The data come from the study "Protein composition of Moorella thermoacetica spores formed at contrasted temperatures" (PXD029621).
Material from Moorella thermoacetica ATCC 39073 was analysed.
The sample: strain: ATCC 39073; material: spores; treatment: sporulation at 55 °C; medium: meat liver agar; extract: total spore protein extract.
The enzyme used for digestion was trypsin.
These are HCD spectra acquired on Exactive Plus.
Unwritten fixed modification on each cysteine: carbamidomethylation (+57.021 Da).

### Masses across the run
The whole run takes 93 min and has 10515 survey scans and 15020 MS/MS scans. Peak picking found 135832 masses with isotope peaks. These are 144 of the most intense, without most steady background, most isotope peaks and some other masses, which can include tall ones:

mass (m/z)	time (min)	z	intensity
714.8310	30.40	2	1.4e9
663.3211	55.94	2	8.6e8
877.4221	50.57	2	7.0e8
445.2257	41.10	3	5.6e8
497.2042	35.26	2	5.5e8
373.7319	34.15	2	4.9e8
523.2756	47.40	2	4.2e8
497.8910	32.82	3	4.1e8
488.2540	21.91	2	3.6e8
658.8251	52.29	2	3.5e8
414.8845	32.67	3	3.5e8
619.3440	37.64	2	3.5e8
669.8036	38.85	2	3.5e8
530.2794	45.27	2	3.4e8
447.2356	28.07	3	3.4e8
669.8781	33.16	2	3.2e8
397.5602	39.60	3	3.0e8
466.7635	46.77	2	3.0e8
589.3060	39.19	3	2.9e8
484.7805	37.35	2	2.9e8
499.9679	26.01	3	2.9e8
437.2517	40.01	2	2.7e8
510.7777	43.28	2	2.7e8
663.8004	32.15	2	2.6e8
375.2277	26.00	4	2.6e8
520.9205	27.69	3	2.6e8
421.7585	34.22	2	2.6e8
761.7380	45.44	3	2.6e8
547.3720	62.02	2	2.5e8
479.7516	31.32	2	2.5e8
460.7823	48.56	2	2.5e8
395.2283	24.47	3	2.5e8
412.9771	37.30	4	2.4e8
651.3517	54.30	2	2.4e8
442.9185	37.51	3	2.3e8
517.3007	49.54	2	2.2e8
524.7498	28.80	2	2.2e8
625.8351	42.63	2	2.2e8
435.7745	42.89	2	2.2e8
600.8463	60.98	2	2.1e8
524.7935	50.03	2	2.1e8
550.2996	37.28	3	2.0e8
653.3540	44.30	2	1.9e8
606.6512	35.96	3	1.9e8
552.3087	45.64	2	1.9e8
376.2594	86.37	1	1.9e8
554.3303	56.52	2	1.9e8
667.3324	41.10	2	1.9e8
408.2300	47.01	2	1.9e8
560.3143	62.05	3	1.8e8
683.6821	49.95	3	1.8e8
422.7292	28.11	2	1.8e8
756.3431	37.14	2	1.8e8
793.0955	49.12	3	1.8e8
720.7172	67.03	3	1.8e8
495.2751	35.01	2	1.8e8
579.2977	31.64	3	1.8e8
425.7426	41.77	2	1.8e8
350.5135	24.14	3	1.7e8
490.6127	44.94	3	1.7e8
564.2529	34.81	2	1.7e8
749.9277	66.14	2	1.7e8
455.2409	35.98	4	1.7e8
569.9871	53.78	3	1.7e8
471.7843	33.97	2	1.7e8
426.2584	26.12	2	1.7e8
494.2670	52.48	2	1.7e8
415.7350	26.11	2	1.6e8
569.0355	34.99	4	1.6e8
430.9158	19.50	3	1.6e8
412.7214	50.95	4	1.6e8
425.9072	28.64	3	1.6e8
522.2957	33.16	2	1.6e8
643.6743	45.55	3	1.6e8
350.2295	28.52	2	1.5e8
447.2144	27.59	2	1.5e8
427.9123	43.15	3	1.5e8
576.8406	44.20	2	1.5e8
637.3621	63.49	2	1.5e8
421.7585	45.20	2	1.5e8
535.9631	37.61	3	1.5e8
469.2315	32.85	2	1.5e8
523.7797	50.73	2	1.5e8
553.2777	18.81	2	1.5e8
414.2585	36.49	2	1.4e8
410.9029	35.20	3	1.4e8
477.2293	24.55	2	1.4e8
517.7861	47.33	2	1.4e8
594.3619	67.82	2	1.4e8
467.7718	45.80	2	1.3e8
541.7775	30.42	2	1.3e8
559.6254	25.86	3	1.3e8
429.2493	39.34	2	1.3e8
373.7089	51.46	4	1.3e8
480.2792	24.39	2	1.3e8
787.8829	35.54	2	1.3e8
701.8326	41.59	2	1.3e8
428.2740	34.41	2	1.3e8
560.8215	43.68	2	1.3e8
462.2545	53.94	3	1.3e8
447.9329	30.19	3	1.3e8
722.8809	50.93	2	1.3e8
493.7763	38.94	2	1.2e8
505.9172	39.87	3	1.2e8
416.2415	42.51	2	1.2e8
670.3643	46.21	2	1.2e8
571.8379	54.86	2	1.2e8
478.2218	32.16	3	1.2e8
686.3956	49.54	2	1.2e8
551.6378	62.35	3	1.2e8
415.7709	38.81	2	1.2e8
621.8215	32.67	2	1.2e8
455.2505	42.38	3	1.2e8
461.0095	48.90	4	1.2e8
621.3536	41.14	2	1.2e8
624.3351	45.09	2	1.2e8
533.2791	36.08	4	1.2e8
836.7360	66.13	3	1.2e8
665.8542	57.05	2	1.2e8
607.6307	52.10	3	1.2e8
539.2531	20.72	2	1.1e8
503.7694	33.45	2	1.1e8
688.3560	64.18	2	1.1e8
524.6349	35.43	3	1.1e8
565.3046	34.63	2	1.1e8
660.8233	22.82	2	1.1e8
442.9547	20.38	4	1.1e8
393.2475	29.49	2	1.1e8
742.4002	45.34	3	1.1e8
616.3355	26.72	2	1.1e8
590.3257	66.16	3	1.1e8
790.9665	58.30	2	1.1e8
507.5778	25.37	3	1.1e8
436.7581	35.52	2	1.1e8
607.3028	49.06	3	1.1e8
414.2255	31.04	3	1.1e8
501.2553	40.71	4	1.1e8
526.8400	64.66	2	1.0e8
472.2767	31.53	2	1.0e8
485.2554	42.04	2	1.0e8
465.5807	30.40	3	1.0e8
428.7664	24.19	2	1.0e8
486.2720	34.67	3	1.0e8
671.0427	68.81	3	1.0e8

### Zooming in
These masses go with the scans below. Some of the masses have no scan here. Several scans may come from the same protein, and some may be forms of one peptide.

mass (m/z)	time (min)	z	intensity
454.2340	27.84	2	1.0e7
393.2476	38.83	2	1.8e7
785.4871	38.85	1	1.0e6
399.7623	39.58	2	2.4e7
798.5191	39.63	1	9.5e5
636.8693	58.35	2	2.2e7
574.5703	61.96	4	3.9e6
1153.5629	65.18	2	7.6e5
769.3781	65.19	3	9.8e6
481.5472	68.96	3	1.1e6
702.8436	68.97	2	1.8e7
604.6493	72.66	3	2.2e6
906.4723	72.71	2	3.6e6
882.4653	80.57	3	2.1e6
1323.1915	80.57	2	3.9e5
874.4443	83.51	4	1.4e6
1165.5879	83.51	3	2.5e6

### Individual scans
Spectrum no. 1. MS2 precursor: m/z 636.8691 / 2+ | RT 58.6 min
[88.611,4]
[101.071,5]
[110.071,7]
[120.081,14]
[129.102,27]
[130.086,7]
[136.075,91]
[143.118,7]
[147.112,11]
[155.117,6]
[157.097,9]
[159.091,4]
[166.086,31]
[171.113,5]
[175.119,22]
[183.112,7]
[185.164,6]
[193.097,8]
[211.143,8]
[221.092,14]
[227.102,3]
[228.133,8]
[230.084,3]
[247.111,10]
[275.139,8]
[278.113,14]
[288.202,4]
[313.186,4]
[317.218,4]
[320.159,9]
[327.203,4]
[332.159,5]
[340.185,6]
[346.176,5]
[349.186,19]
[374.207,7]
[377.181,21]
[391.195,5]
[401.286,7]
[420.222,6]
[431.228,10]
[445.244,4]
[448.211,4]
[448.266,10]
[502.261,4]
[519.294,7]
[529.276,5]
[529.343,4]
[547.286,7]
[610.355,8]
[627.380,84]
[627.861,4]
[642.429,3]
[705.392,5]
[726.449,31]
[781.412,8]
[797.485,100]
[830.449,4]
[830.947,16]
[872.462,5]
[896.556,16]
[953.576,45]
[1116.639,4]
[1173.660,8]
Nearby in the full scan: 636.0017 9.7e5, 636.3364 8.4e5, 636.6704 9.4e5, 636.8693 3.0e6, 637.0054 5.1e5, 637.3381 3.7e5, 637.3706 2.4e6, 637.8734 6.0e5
Peak identities: 175.12 -> y1 +R, 288.20 -> y2 +I, 401.29 -> y3 +I, 627.38 -> y5 +PE, 726.45 -> y6 +V, 797.49 -> y7 +A, 896.56 -> y8 +V, 953.58 -> y9 +G, 1116.64 -> y10 +Y, 1173.66 -> y11 +G, 157.10 -> b2 +VG, 320.16 -> b3 +Y, 377.18 -> b4 +G, 547.29 -> b6 +VA, 610.36 -> y5-17, 529.28 -> b6-18, 129.10 -> a2, 349.19 -> a4, 519.29 -> a6, 627.86 -> precursor-18^2, 143.12 -> internal-VA-28, 171.11 -> internal-VA, 193.10 -> internal-GY-28, 221.09 -> internal-GY, 227.10 -> internal-PE, 228.13 -> internal-GVA, 278.11 -> internal-GYG, 327.20 -> internal-GVAV, 340.19 -> internal-PEI, 391.20 -> internal-YGVA, 136.08 -> Imm-Y
Plausible peptides:
1. VGYGVAVPEIIR	0.99
From: Histidinol-phosphate aminotransferase (hisC, Q2RL44)

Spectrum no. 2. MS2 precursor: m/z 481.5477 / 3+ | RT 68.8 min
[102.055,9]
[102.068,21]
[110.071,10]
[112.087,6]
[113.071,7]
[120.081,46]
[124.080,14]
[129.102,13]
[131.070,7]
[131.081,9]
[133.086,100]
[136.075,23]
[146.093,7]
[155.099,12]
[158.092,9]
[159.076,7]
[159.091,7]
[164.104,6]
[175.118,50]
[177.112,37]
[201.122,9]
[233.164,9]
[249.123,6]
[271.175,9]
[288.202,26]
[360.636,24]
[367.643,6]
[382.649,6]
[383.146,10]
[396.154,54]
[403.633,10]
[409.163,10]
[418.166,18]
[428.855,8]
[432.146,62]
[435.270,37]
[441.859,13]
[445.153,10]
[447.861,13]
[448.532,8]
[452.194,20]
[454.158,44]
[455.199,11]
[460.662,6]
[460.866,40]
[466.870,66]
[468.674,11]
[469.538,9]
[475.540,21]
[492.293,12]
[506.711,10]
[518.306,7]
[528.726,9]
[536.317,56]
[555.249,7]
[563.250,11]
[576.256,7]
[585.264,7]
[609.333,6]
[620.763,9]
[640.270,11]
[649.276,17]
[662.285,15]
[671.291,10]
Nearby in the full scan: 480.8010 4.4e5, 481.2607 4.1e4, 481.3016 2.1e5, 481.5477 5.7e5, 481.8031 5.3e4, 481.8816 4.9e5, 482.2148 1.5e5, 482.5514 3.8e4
Peak identities: 175.12 -> y1 +R, 288.20 -> y2 +L, 435.27 -> y3 +F, 536.32 -> y4 +T, 528.73 -> y8^2, 585.26 -> y9^2 +I, 428.86 -> y10^3 +D, 671.29 -> y11^2 +G, 447.86 -> y11^3, 159.08 -> b2 +TG, 158.09 -> y1-17, 271.18 -> y2-17, 518.31 -> y4-18, 418.17 -> y6-17^2, 576.26 -> y9-18^2, 662.29 -> y11-18^2, 131.08 -> a2, 475.54 -> precursor-18^3, 112.09 -> Imm-R-17, 120.08 -> Imm-F, 136.08 -> Imm-Y
Plausible peptides:
1. TGDIFGYDTFLR with a calcium ion in place of two protons (+37.947 Da); the site is not settled	0.90
From: Histidinol-phosphate aminotransferase (hisC, Q2RL44)

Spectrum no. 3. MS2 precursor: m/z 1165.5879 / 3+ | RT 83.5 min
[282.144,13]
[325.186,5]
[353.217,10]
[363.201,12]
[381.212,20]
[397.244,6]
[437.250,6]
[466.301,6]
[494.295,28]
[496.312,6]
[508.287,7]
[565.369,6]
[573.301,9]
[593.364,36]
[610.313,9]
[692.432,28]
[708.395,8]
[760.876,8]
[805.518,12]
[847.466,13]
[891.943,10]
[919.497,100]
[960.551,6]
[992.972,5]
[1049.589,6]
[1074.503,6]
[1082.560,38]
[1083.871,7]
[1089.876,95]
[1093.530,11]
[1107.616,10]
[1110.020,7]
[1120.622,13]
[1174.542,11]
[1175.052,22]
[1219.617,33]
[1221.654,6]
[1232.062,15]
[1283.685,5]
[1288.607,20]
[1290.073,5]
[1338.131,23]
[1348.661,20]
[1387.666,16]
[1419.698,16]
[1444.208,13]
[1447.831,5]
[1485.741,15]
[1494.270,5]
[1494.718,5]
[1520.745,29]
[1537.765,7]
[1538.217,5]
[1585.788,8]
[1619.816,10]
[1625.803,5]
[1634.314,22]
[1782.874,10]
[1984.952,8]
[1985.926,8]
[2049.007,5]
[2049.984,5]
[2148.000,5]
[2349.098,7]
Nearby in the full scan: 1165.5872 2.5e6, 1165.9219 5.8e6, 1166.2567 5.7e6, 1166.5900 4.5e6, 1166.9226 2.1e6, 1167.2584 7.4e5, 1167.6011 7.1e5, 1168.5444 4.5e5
Peak identities: 437.25 -> y3 +YVR, 508.29 -> y4 +A, 919.50 -> y8, 1082.56 -> y9 +Y, 1219.62 -> y10 +H, 610.31 -> y10^2, 1348.66 -> y11 +E, 1419.70 -> y12 +A, 1520.75 -> y13 +T, 760.88 -> y13^2, 1619.82 -> y14 +V, 1782.87 -> y15 +Y, 891.94 -> y15^2, 1984.95 -> y17 +SD, 992.97 -> y17^2, 2148.00 -> y18 +Y, 1074.50 -> y18^2, 1110.02 -> y19^2 +A, 1174.54 -> y20^2 +E, 1232.06 -> y21^2 +D, 1338.13 -> y23^2 +VL, 1387.67 -> y24^2 +V, 1444.21 -> y25^2 +L, 1585.79 -> y28^2 +PSV, 1634.31 -> y29^2 +P, 1089.88 -> y29^3, 325.19 -> b3 +QVP, 1625.80 -> y29-17^2, 282.14 -> internal-PPS, 381.21 -> internal-VPPS, 397.24 -> internal-PSVL, 494.30 -> internal-PPSVL, 496.31 -> internal-PSVLV, 593.36 -> internal-PPSVLV, 1175.05 -> y20^2+i
Plausible peptides:
1. QVPPSVLVVLDEAYSDYVTAEHYPNSLAYVR	0.98
From: Histidinol-phosphate aminotransferase (hisC, Q2RL44)

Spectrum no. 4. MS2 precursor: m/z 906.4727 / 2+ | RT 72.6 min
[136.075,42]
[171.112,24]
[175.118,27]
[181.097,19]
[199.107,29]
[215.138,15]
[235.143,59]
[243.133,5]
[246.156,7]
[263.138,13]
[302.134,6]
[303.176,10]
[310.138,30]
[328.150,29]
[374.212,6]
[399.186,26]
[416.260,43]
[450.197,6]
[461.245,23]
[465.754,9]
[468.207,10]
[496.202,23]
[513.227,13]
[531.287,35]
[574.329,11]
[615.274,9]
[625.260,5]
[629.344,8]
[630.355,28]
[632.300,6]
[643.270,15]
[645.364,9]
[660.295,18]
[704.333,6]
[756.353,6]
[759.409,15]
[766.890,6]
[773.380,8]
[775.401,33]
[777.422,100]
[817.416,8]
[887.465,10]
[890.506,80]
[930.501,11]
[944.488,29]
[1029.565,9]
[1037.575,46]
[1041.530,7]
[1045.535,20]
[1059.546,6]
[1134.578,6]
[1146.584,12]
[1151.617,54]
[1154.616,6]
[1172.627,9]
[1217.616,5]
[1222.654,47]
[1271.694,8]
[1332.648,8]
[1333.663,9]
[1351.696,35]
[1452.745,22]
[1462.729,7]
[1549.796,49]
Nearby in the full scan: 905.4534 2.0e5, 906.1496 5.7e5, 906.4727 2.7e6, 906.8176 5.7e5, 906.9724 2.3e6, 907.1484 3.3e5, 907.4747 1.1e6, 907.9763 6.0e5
Peak identities: 175.12 -> y1 +R, 303.18 -> y2 +Q, 416.26 -> y3 +I, 531.29 -> y4 +D, 630.36 -> y5 +V, 777.42 -> y6 +F, 890.51 -> y7 +I, 1037.58 -> y8 +F, 1151.62 -> y9 +N, 1222.65 -> y10 +A, 1351.70 -> y11 +E, 1452.75 -> y12 +T, 1549.80 -> y13 +P, 775.40 -> y13^2, 263.14 -> b2 +YV, 759.41 -> y6-18, 766.89 -> y13-17^2, 235.14 -> a2, 171.11 -> internal-PT-28, 181.10 -> internal-PT-18, 199.11 -> internal-PT, 302.13 -> internal-TEA, 310.14 -> internal-PTE-18, 328.15 -> internal-PTE, 399.19 -> internal-PTEA, 513.23 -> internal-PTEAN, 660.30 -> internal-PTEANF, 136.08 -> Imm-Y
Plausible peptides:
1. YVPTEANFIFVDIQR	0.99
From: Histidinol-phosphate aminotransferase (hisC, Q2RL44)

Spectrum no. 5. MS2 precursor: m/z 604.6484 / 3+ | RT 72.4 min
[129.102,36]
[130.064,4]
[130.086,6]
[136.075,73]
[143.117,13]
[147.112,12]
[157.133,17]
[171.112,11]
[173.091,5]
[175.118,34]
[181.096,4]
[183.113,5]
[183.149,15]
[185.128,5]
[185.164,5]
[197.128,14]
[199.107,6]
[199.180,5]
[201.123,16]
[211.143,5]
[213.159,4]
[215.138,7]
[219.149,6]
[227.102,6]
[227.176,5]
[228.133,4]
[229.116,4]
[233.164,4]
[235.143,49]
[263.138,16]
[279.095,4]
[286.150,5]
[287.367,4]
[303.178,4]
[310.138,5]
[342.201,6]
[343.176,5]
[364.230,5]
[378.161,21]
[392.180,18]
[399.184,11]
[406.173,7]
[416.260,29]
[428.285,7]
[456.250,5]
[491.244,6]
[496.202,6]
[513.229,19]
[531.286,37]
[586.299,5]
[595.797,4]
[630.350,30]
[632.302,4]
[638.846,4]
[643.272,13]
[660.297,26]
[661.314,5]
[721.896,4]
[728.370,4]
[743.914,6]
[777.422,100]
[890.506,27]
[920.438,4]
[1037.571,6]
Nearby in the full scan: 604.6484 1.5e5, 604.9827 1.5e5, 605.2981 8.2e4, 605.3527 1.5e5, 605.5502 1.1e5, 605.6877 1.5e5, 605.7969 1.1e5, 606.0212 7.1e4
The same neutral mass as scan 4, at another charge and at about the same time. Recurring here: that scan's y1, y2, y3, y4, y5, y6, y7 and y8.
Peak identities: 175.12 -> y1 +R, 303.18 -> y2 +Q, 416.26 -> y3 +I, 531.29 -> y4 +D, 630.35 -> y5 +V, 777.42 -> y6 +F, 890.51 -> y7 +I, 1037.57 -> y8 +F, 263.14 -> b2 +YV, 661.31 -> b6, 286.15 -> y2-17, 235.14 -> a2, 171.11 -> internal-PT-28, 181.10 -> internal-PT-18, 197.13 -> internal-VP, 199.11 -> internal-PT, 201.12 -> internal-DI-28, 229.12 -> internal-DI, 399.18 -> internal-PTEA, 513.23 -> internal-PTEAN, 660.30 -> internal-PTEANF, 136.08 -> Imm-Y
Plausible peptides:
1. YVPTEANFIFVDIQR	0.99
From: Histidinol-phosphate aminotransferase (hisC, Q2RL44)

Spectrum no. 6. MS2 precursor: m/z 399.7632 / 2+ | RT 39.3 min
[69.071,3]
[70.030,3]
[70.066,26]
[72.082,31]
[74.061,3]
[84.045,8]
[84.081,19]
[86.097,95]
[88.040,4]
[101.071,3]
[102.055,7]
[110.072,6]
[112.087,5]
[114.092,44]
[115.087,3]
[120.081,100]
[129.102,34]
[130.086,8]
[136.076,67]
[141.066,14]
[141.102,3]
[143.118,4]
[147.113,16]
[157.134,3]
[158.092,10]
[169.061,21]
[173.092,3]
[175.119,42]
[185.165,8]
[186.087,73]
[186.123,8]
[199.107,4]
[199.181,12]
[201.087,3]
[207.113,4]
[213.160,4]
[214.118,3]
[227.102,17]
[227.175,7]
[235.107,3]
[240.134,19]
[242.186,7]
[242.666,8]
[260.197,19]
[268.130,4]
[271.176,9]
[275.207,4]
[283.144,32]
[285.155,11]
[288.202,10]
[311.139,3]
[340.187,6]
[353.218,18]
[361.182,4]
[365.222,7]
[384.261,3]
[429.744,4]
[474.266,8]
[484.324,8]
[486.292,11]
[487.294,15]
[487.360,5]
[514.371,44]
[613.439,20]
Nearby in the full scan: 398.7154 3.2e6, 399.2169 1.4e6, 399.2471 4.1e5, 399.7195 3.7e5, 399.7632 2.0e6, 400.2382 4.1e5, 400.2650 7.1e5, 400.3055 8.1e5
Peak identities: 175.12 -> y1 +R, 288.20 -> y2 +L, 514.37 -> y4 +II, 613.44 -> y5 +V, 186.09 -> b2 +AN, 285.16 -> b3 +V, 271.18 -> y2-17, 384.26 -> y3-17, 169.06 -> b2-17, 268.13 -> b3-17, 158.09 -> a2, 72.08 -> Imm-V, 86.10 -> Imm-L/I, 112.09 -> Imm-R-17
Plausible peptides:
1. ANVIILR	0.98
From: Histidinol-phosphate aminotransferase (hisC, Q2RL44)

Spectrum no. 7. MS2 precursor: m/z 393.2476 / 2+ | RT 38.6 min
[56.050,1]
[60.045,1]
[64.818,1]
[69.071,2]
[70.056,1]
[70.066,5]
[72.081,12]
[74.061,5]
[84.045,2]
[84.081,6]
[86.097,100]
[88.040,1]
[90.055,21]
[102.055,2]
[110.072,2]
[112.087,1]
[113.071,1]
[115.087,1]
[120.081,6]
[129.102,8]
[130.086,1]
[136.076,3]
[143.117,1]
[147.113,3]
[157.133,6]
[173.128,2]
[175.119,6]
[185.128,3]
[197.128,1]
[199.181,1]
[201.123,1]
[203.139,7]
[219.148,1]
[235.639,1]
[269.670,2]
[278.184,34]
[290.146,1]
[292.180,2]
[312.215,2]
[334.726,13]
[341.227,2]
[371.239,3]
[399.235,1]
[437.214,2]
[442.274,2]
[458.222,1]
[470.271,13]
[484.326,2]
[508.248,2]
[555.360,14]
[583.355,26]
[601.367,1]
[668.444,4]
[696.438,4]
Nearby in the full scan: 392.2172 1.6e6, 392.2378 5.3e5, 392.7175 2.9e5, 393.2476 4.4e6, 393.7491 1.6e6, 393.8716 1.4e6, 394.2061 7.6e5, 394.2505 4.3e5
Peak identities: 90.06 -> y1 +A, 203.14 -> y2 +L, 601.37 -> y5 +REI, 185.13 -> b2 +AL, 341.23 -> b3 +R, 470.27 -> b4 +E, 235.64 -> b4^2, 583.36 -> b5 +I, 292.18 -> b5^2, 696.44 -> b6 +L, 157.13 -> a2, 442.27 -> a4, 555.36 -> a5, 668.44 -> a6, 399.24 -> internal-LRE, 84.05 -> Imm-E-18, 86.10 -> Imm-L/I, 102.06 -> Imm-E, 112.09 -> Imm-R-17
Plausible peptides:
1. ALREILA	0.95
From: Histidinol-phosphate aminotransferase (hisC, Q2RL44)

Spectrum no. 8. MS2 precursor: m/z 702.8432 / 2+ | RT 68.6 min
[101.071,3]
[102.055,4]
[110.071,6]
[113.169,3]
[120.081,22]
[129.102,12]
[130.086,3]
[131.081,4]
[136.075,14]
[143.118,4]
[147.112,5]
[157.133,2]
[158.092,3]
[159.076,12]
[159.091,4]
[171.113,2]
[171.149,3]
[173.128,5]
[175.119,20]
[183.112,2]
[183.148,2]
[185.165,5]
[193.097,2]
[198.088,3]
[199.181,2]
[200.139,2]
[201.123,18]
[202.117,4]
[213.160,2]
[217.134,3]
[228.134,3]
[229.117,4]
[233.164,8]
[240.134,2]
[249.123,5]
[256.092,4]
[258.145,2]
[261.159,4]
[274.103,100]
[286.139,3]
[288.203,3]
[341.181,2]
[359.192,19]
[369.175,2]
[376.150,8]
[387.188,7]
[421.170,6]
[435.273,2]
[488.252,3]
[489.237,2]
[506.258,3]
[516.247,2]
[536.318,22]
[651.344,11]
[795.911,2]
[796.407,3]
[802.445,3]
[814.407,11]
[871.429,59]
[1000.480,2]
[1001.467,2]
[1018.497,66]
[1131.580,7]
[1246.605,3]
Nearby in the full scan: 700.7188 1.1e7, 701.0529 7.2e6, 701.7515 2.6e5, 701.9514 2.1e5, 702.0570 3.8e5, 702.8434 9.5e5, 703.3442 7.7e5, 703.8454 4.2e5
Against scan 2, the neutral mass is about 37.95 Da lighter. Recurring here: scan 2's b2, y1, y2, y3 and y4.
Peak identities: 175.12 -> y1 +R, 288.20 -> y2 +L, 435.27 -> y3 +F, 536.32 -> y4 +T, 651.34 -> y5 +D, 814.41 -> y6 +Y, 871.43 -> y7 +G, 1018.50 -> y8 +F, 1131.58 -> y9 +I, 1246.61 -> y10 +D, 159.08 -> b2 +TG, 274.10 -> b3 +D, 387.19 -> b4 +I, 158.09 -> y1-17, 1000.48 -> y8-18, 1001.47 -> y8-17, 256.09 -> b3-18, 369.18 -> b4-18, 516.25 -> b5-18, 131.08 -> a2, 359.19 -> a4, 201.12 -> internal-DI-28, 229.12 -> internal-DI, 233.16 -> internal-IF-28, 249.12 -> internal-TF, 261.16 -> internal-IF, 286.14 -> internal-GDI, 120.08 -> Imm-F, 136.08 -> Imm-Y
Plausible peptides:
1. TGDIFGYDTFLR	0.99
From: Histidinol-phosphate aminotransferase (hisC, Q2RL44)

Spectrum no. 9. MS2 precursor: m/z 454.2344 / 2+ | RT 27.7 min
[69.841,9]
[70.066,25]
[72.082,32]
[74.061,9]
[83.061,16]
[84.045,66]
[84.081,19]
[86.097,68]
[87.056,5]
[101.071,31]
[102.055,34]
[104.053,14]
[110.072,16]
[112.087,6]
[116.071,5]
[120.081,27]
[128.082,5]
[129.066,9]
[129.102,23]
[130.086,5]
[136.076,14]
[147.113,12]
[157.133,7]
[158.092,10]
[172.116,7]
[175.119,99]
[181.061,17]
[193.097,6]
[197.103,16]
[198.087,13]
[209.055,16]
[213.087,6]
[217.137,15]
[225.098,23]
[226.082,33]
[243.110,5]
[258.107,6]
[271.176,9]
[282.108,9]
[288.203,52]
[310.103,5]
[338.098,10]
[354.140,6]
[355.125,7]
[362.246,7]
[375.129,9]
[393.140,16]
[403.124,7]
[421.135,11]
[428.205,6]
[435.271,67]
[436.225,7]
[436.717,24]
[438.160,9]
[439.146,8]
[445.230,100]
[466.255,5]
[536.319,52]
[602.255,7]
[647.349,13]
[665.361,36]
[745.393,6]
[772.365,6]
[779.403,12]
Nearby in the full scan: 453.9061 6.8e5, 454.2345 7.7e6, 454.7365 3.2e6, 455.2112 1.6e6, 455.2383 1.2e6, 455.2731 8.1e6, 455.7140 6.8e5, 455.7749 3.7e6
Peak identities: 175.12 -> y1 +R, 288.20 -> y2 +I, 435.27 -> y3 +F, 536.32 -> y4 +T, 665.36 -> y5 +E, 779.40 -> y6 +N, 243.11 -> b2 +QN, 158.09 -> y1-17, 271.18 -> y2-17, 647.35 -> y5-18, 225.10 -> b2-18, 226.08 -> b2-17, 354.14 -> b3-18, 355.13 -> b3-17, 602.26 -> b5-18, 101.07 -> a1, 445.23 -> precursor-18^2, 74.06 -> Imm-T, 84.05 -> Imm-E-18, 86.10 -> Imm-L/I, 87.06 -> Imm-N, 102.06 -> Imm-E, 112.09 -> Imm-R-17, 120.08 -> Imm-F
Plausible peptides:
1. QNETFIR	0.99
From: Histidinol-phosphate aminotransferase (hisC, Q2RL44)

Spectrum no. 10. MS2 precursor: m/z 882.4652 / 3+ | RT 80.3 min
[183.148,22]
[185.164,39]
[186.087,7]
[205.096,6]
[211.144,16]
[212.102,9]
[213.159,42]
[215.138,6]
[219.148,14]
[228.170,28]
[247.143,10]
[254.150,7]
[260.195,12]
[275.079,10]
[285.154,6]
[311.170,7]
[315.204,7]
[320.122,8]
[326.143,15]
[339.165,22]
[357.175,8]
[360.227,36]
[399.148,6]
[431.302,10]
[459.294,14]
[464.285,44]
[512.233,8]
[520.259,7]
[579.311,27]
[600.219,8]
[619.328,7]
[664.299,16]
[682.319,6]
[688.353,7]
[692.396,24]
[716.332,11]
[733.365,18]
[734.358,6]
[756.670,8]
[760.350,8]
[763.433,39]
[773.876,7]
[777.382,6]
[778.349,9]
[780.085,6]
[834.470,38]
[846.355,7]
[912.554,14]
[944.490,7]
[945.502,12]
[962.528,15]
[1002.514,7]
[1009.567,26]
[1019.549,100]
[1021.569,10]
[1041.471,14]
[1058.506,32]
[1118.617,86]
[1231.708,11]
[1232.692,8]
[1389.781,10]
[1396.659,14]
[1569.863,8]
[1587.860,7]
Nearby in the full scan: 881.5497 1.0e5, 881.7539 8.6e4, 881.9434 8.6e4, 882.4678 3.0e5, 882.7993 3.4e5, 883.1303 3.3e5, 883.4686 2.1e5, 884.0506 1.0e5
Peak identities: 260.20 -> y2 +LK, 464.29 -> y4 +GF, 579.31 -> y5 +D, 692.40 -> y6 +L, 763.43 -> y7 +A, 834.47 -> y8 +A, 962.53 -> y9 +Q, 1019.55 -> y10 +G, 1118.62 -> y11 +V, 1231.71 -> y12 +I, 1389.78 -> y14 +GT, 1587.86 -> y16 +PT, 213.16 -> b2 +LV, 360.23 -> b3 +F, 459.29 -> b4 +V, 619.33 -> b5 +C, 733.37 -> b6 +N, 1058.51 -> b9 +PNN, 945.50 -> y9-17, 1002.51 -> y10-17, 1569.86 -> y16-18, 1041.47 -> b9-17, 1396.66 -> b13-18, 185.16 -> a2, 431.30 -> a4, 186.09 -> internal-GQ, 205.10 -> internal-GF, 212.10 -> internal-NP, 215.14 -> internal-TI, 219.15 -> internal-VF-28, 247.14 -> internal-VF, 275.08 -> internal-CN, 285.15 -> internal-VGQ, 320.12 -> internal-DGF, 326.14 -> internal-NPN, 357.18 -> internal-PTGT
Plausible peptides:
1. LVFVCNPNNPTGTIVGQAALDGFLK	0.99
From: Histidinol-phosphate aminotransferase (hisC, Q2RL44)

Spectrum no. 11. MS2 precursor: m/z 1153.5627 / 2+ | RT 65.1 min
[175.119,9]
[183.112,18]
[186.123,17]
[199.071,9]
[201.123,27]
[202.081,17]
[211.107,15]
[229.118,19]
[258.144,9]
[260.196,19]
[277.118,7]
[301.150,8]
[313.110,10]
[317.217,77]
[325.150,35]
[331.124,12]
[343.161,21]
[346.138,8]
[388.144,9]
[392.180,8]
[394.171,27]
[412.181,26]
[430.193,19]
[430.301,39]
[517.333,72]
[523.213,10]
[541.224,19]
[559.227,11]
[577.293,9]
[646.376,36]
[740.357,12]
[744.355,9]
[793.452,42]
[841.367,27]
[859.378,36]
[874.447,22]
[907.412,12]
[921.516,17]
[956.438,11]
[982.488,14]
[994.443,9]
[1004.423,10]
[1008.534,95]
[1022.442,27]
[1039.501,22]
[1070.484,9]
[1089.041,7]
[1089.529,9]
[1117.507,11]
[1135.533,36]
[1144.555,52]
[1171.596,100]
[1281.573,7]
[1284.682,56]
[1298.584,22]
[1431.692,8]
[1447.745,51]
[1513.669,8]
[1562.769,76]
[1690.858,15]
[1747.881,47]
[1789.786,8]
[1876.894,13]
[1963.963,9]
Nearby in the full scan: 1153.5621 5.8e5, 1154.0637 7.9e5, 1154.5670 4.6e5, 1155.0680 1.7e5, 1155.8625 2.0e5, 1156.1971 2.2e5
Peak identities: 260.20 -> y2 +LK, 317.22 -> y3 +G, 430.30 -> y4 +L, 517.33 -> y5 +S, 646.38 -> y6 +E, 793.45 -> y7 +F, 1008.53 -> y9 +SQ, 1171.60 -> y10 +Y, 1284.68 -> y11 +L, 1447.75 -> y12 +Y, 1562.77 -> y13 +D, 1690.86 -> y14 +K, 1747.88 -> y15 +G, 874.45 -> y15^2, 1963.96 -> y17 +SE, 982.49 -> y17^2, 1039.50 -> y18^2 +N, 1089.04 -> y19^2 +V, 229.12 -> b2 +EV, 343.16 -> b3 +N, 430.19 -> b4 +S, 744.36 -> b7 +EGK, 859.38 -> b8 +D, 1022.44 -> b9 +Y, 1135.53 -> b10 +L, 1298.58 -> b11 +Y, 1513.67 -> b13 +SQ, 1789.79 -> b15 +FE, 577.29 -> y10-18^2, 211.11 -> b2-18, 325.15 -> b3-18, 412.18 -> b4-18, 541.22 -> b5-18, 841.37 -> b8-18, 1004.42 -> b9-18, 1117.51 -> b10-18, 1281.57 -> b11-17, 201.12 -> a2, 994.44 -> a9, 1144.56 -> precursor-18^2, 186.12 -> internal-GK, 202.08 -> internal-NS, 258.14 -> internal-SLG, 277.12 -> internal-FE, 301.15 -> internal-VNS, 331.12 -> internal-NSE, 388.14 -> internal-NSEG, 392.18 -> internal-DYL
Plausible peptides:
1. EVNSEGKDYLYSQFESLGLK	0.99
From: Histidinol-phosphate aminotransferase (hisC, Q2RL44)

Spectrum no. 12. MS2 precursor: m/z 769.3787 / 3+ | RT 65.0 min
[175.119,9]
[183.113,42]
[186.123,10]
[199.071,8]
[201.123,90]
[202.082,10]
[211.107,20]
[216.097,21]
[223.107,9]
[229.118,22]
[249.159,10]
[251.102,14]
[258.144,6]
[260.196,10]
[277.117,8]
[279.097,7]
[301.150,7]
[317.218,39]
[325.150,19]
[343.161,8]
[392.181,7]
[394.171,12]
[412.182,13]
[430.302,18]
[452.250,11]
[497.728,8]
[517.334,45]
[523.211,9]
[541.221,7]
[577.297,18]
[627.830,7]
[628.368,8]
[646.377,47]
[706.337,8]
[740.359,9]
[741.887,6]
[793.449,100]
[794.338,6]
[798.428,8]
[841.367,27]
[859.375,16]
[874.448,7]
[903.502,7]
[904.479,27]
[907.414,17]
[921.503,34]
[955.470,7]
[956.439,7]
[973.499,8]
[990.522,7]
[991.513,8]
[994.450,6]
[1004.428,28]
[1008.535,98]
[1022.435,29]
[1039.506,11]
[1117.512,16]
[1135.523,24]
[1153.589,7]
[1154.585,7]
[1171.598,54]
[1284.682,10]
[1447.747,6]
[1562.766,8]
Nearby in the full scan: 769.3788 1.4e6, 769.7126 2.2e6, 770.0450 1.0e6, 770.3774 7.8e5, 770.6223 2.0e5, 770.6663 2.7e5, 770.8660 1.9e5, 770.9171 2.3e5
The same neutral mass as scan 11, in a different charge state and at about the same time. The peaks in common include scan 11's y7, y9, y10, y11, y12, y13, y15^2 and y18^2.
Peak identities: 260.20 -> y2 +LK, 317.22 -> y3 +G, 430.30 -> y4 +L, 517.33 -> y5 +S, 646.38 -> y6 +E, 793.45 -> y7 +F, 921.50 -> y8 +Q, 1008.54 -> y9 +S, 1171.60 -> y10 +Y, 1284.68 -> y11 +L, 1447.75 -> y12 +Y, 1562.77 -> y13 +D, 874.45 -> y15^2 +GK, 1039.51 -> y18^2 +NSE, 229.12 -> b2 +EV, 343.16 -> b3 +N, 859.38 -> b8, 1022.44 -> b9 +Y, 1135.52 -> b10 +L, 628.37 -> y6-18, 904.48 -> y8-17, 452.25 -> y8-18^2, 990.52 -> y9-18, 991.51 -> y9-17, 1153.59 -> y10-18, 577.30 -> y10-18^2, 211.11 -> b2-18, 325.15 -> b3-18, 412.18 -> b4-18, 541.22 -> b5-18, 841.37 -> b8-18, 1004.43 -> b9-18, 1117.51 -> b10-18, 201.12 -> a2, 994.45 -> a9, 186.12 -> internal-GK, 202.08 -> internal-NS, 216.10 -> internal-SQ, 223.11 -> internal-YS-28, 251.10 -> internal-YS, 258.14 -> internal-SLG, 277.12 -> internal-FE, 279.10 -> internal-DY, 301.15 -> internal-VNS, 392.18 -> internal-DYL, 1154.59 -> y10-18+i
Plausible peptides:
1. EVNSEGKDYLYSQFESLGLK	0.99
From: Histidinol-phosphate aminotransferase (hisC, Q2RL44)

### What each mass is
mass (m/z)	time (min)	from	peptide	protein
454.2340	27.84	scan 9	QNETFIR	hisC
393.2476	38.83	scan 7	ALREILA	hisC
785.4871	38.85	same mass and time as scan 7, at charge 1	ALREILA	hisC
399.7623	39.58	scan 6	ANVIILR	hisC
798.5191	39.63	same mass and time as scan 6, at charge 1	ANVIILR	hisC
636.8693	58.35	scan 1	VGYGVAVPEIIR	hisC
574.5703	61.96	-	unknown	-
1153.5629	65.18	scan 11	EVNSEGKDYLYSQFESLGLK	hisC
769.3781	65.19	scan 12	EVNSEGKDYLYSQFESLGLK	hisC
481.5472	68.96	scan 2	TGDIFGYDTFLR and a calcium ion in place of two protons (+37.947 Da), position not fixed by the fragments	hisC
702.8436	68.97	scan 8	TGDIFGYDTFLR	hisC
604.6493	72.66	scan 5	YVPTEANFIFVDIQR	hisC
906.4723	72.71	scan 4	YVPTEANFIFVDIQR	hisC
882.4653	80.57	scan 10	LVFVCNPNNPTGTIVGQAALDGFLK	hisC
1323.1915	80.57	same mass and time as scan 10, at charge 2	LVFVCNPNNPTGTIVGQAALDGFLK	hisC
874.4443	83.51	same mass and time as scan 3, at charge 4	QVPPSVLVVLDEAYSDYVTAEHYPNSLAYVR	hisC
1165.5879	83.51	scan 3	QVPPSVLVVLDEAYSDYVTAEHYPNSLAYVR	hisC

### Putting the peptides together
- Scans 1, 2, 3, 4, 5, 6, 7, 8, 9, 10, 11 and 12: 9 peptides of Histidinol-phosphate aminotransferase (hisC, Q2RL44). These scans cover residues 179-234, 238-244, 257-268, 302-336, 354-365 and 373-386 of its 386 residues.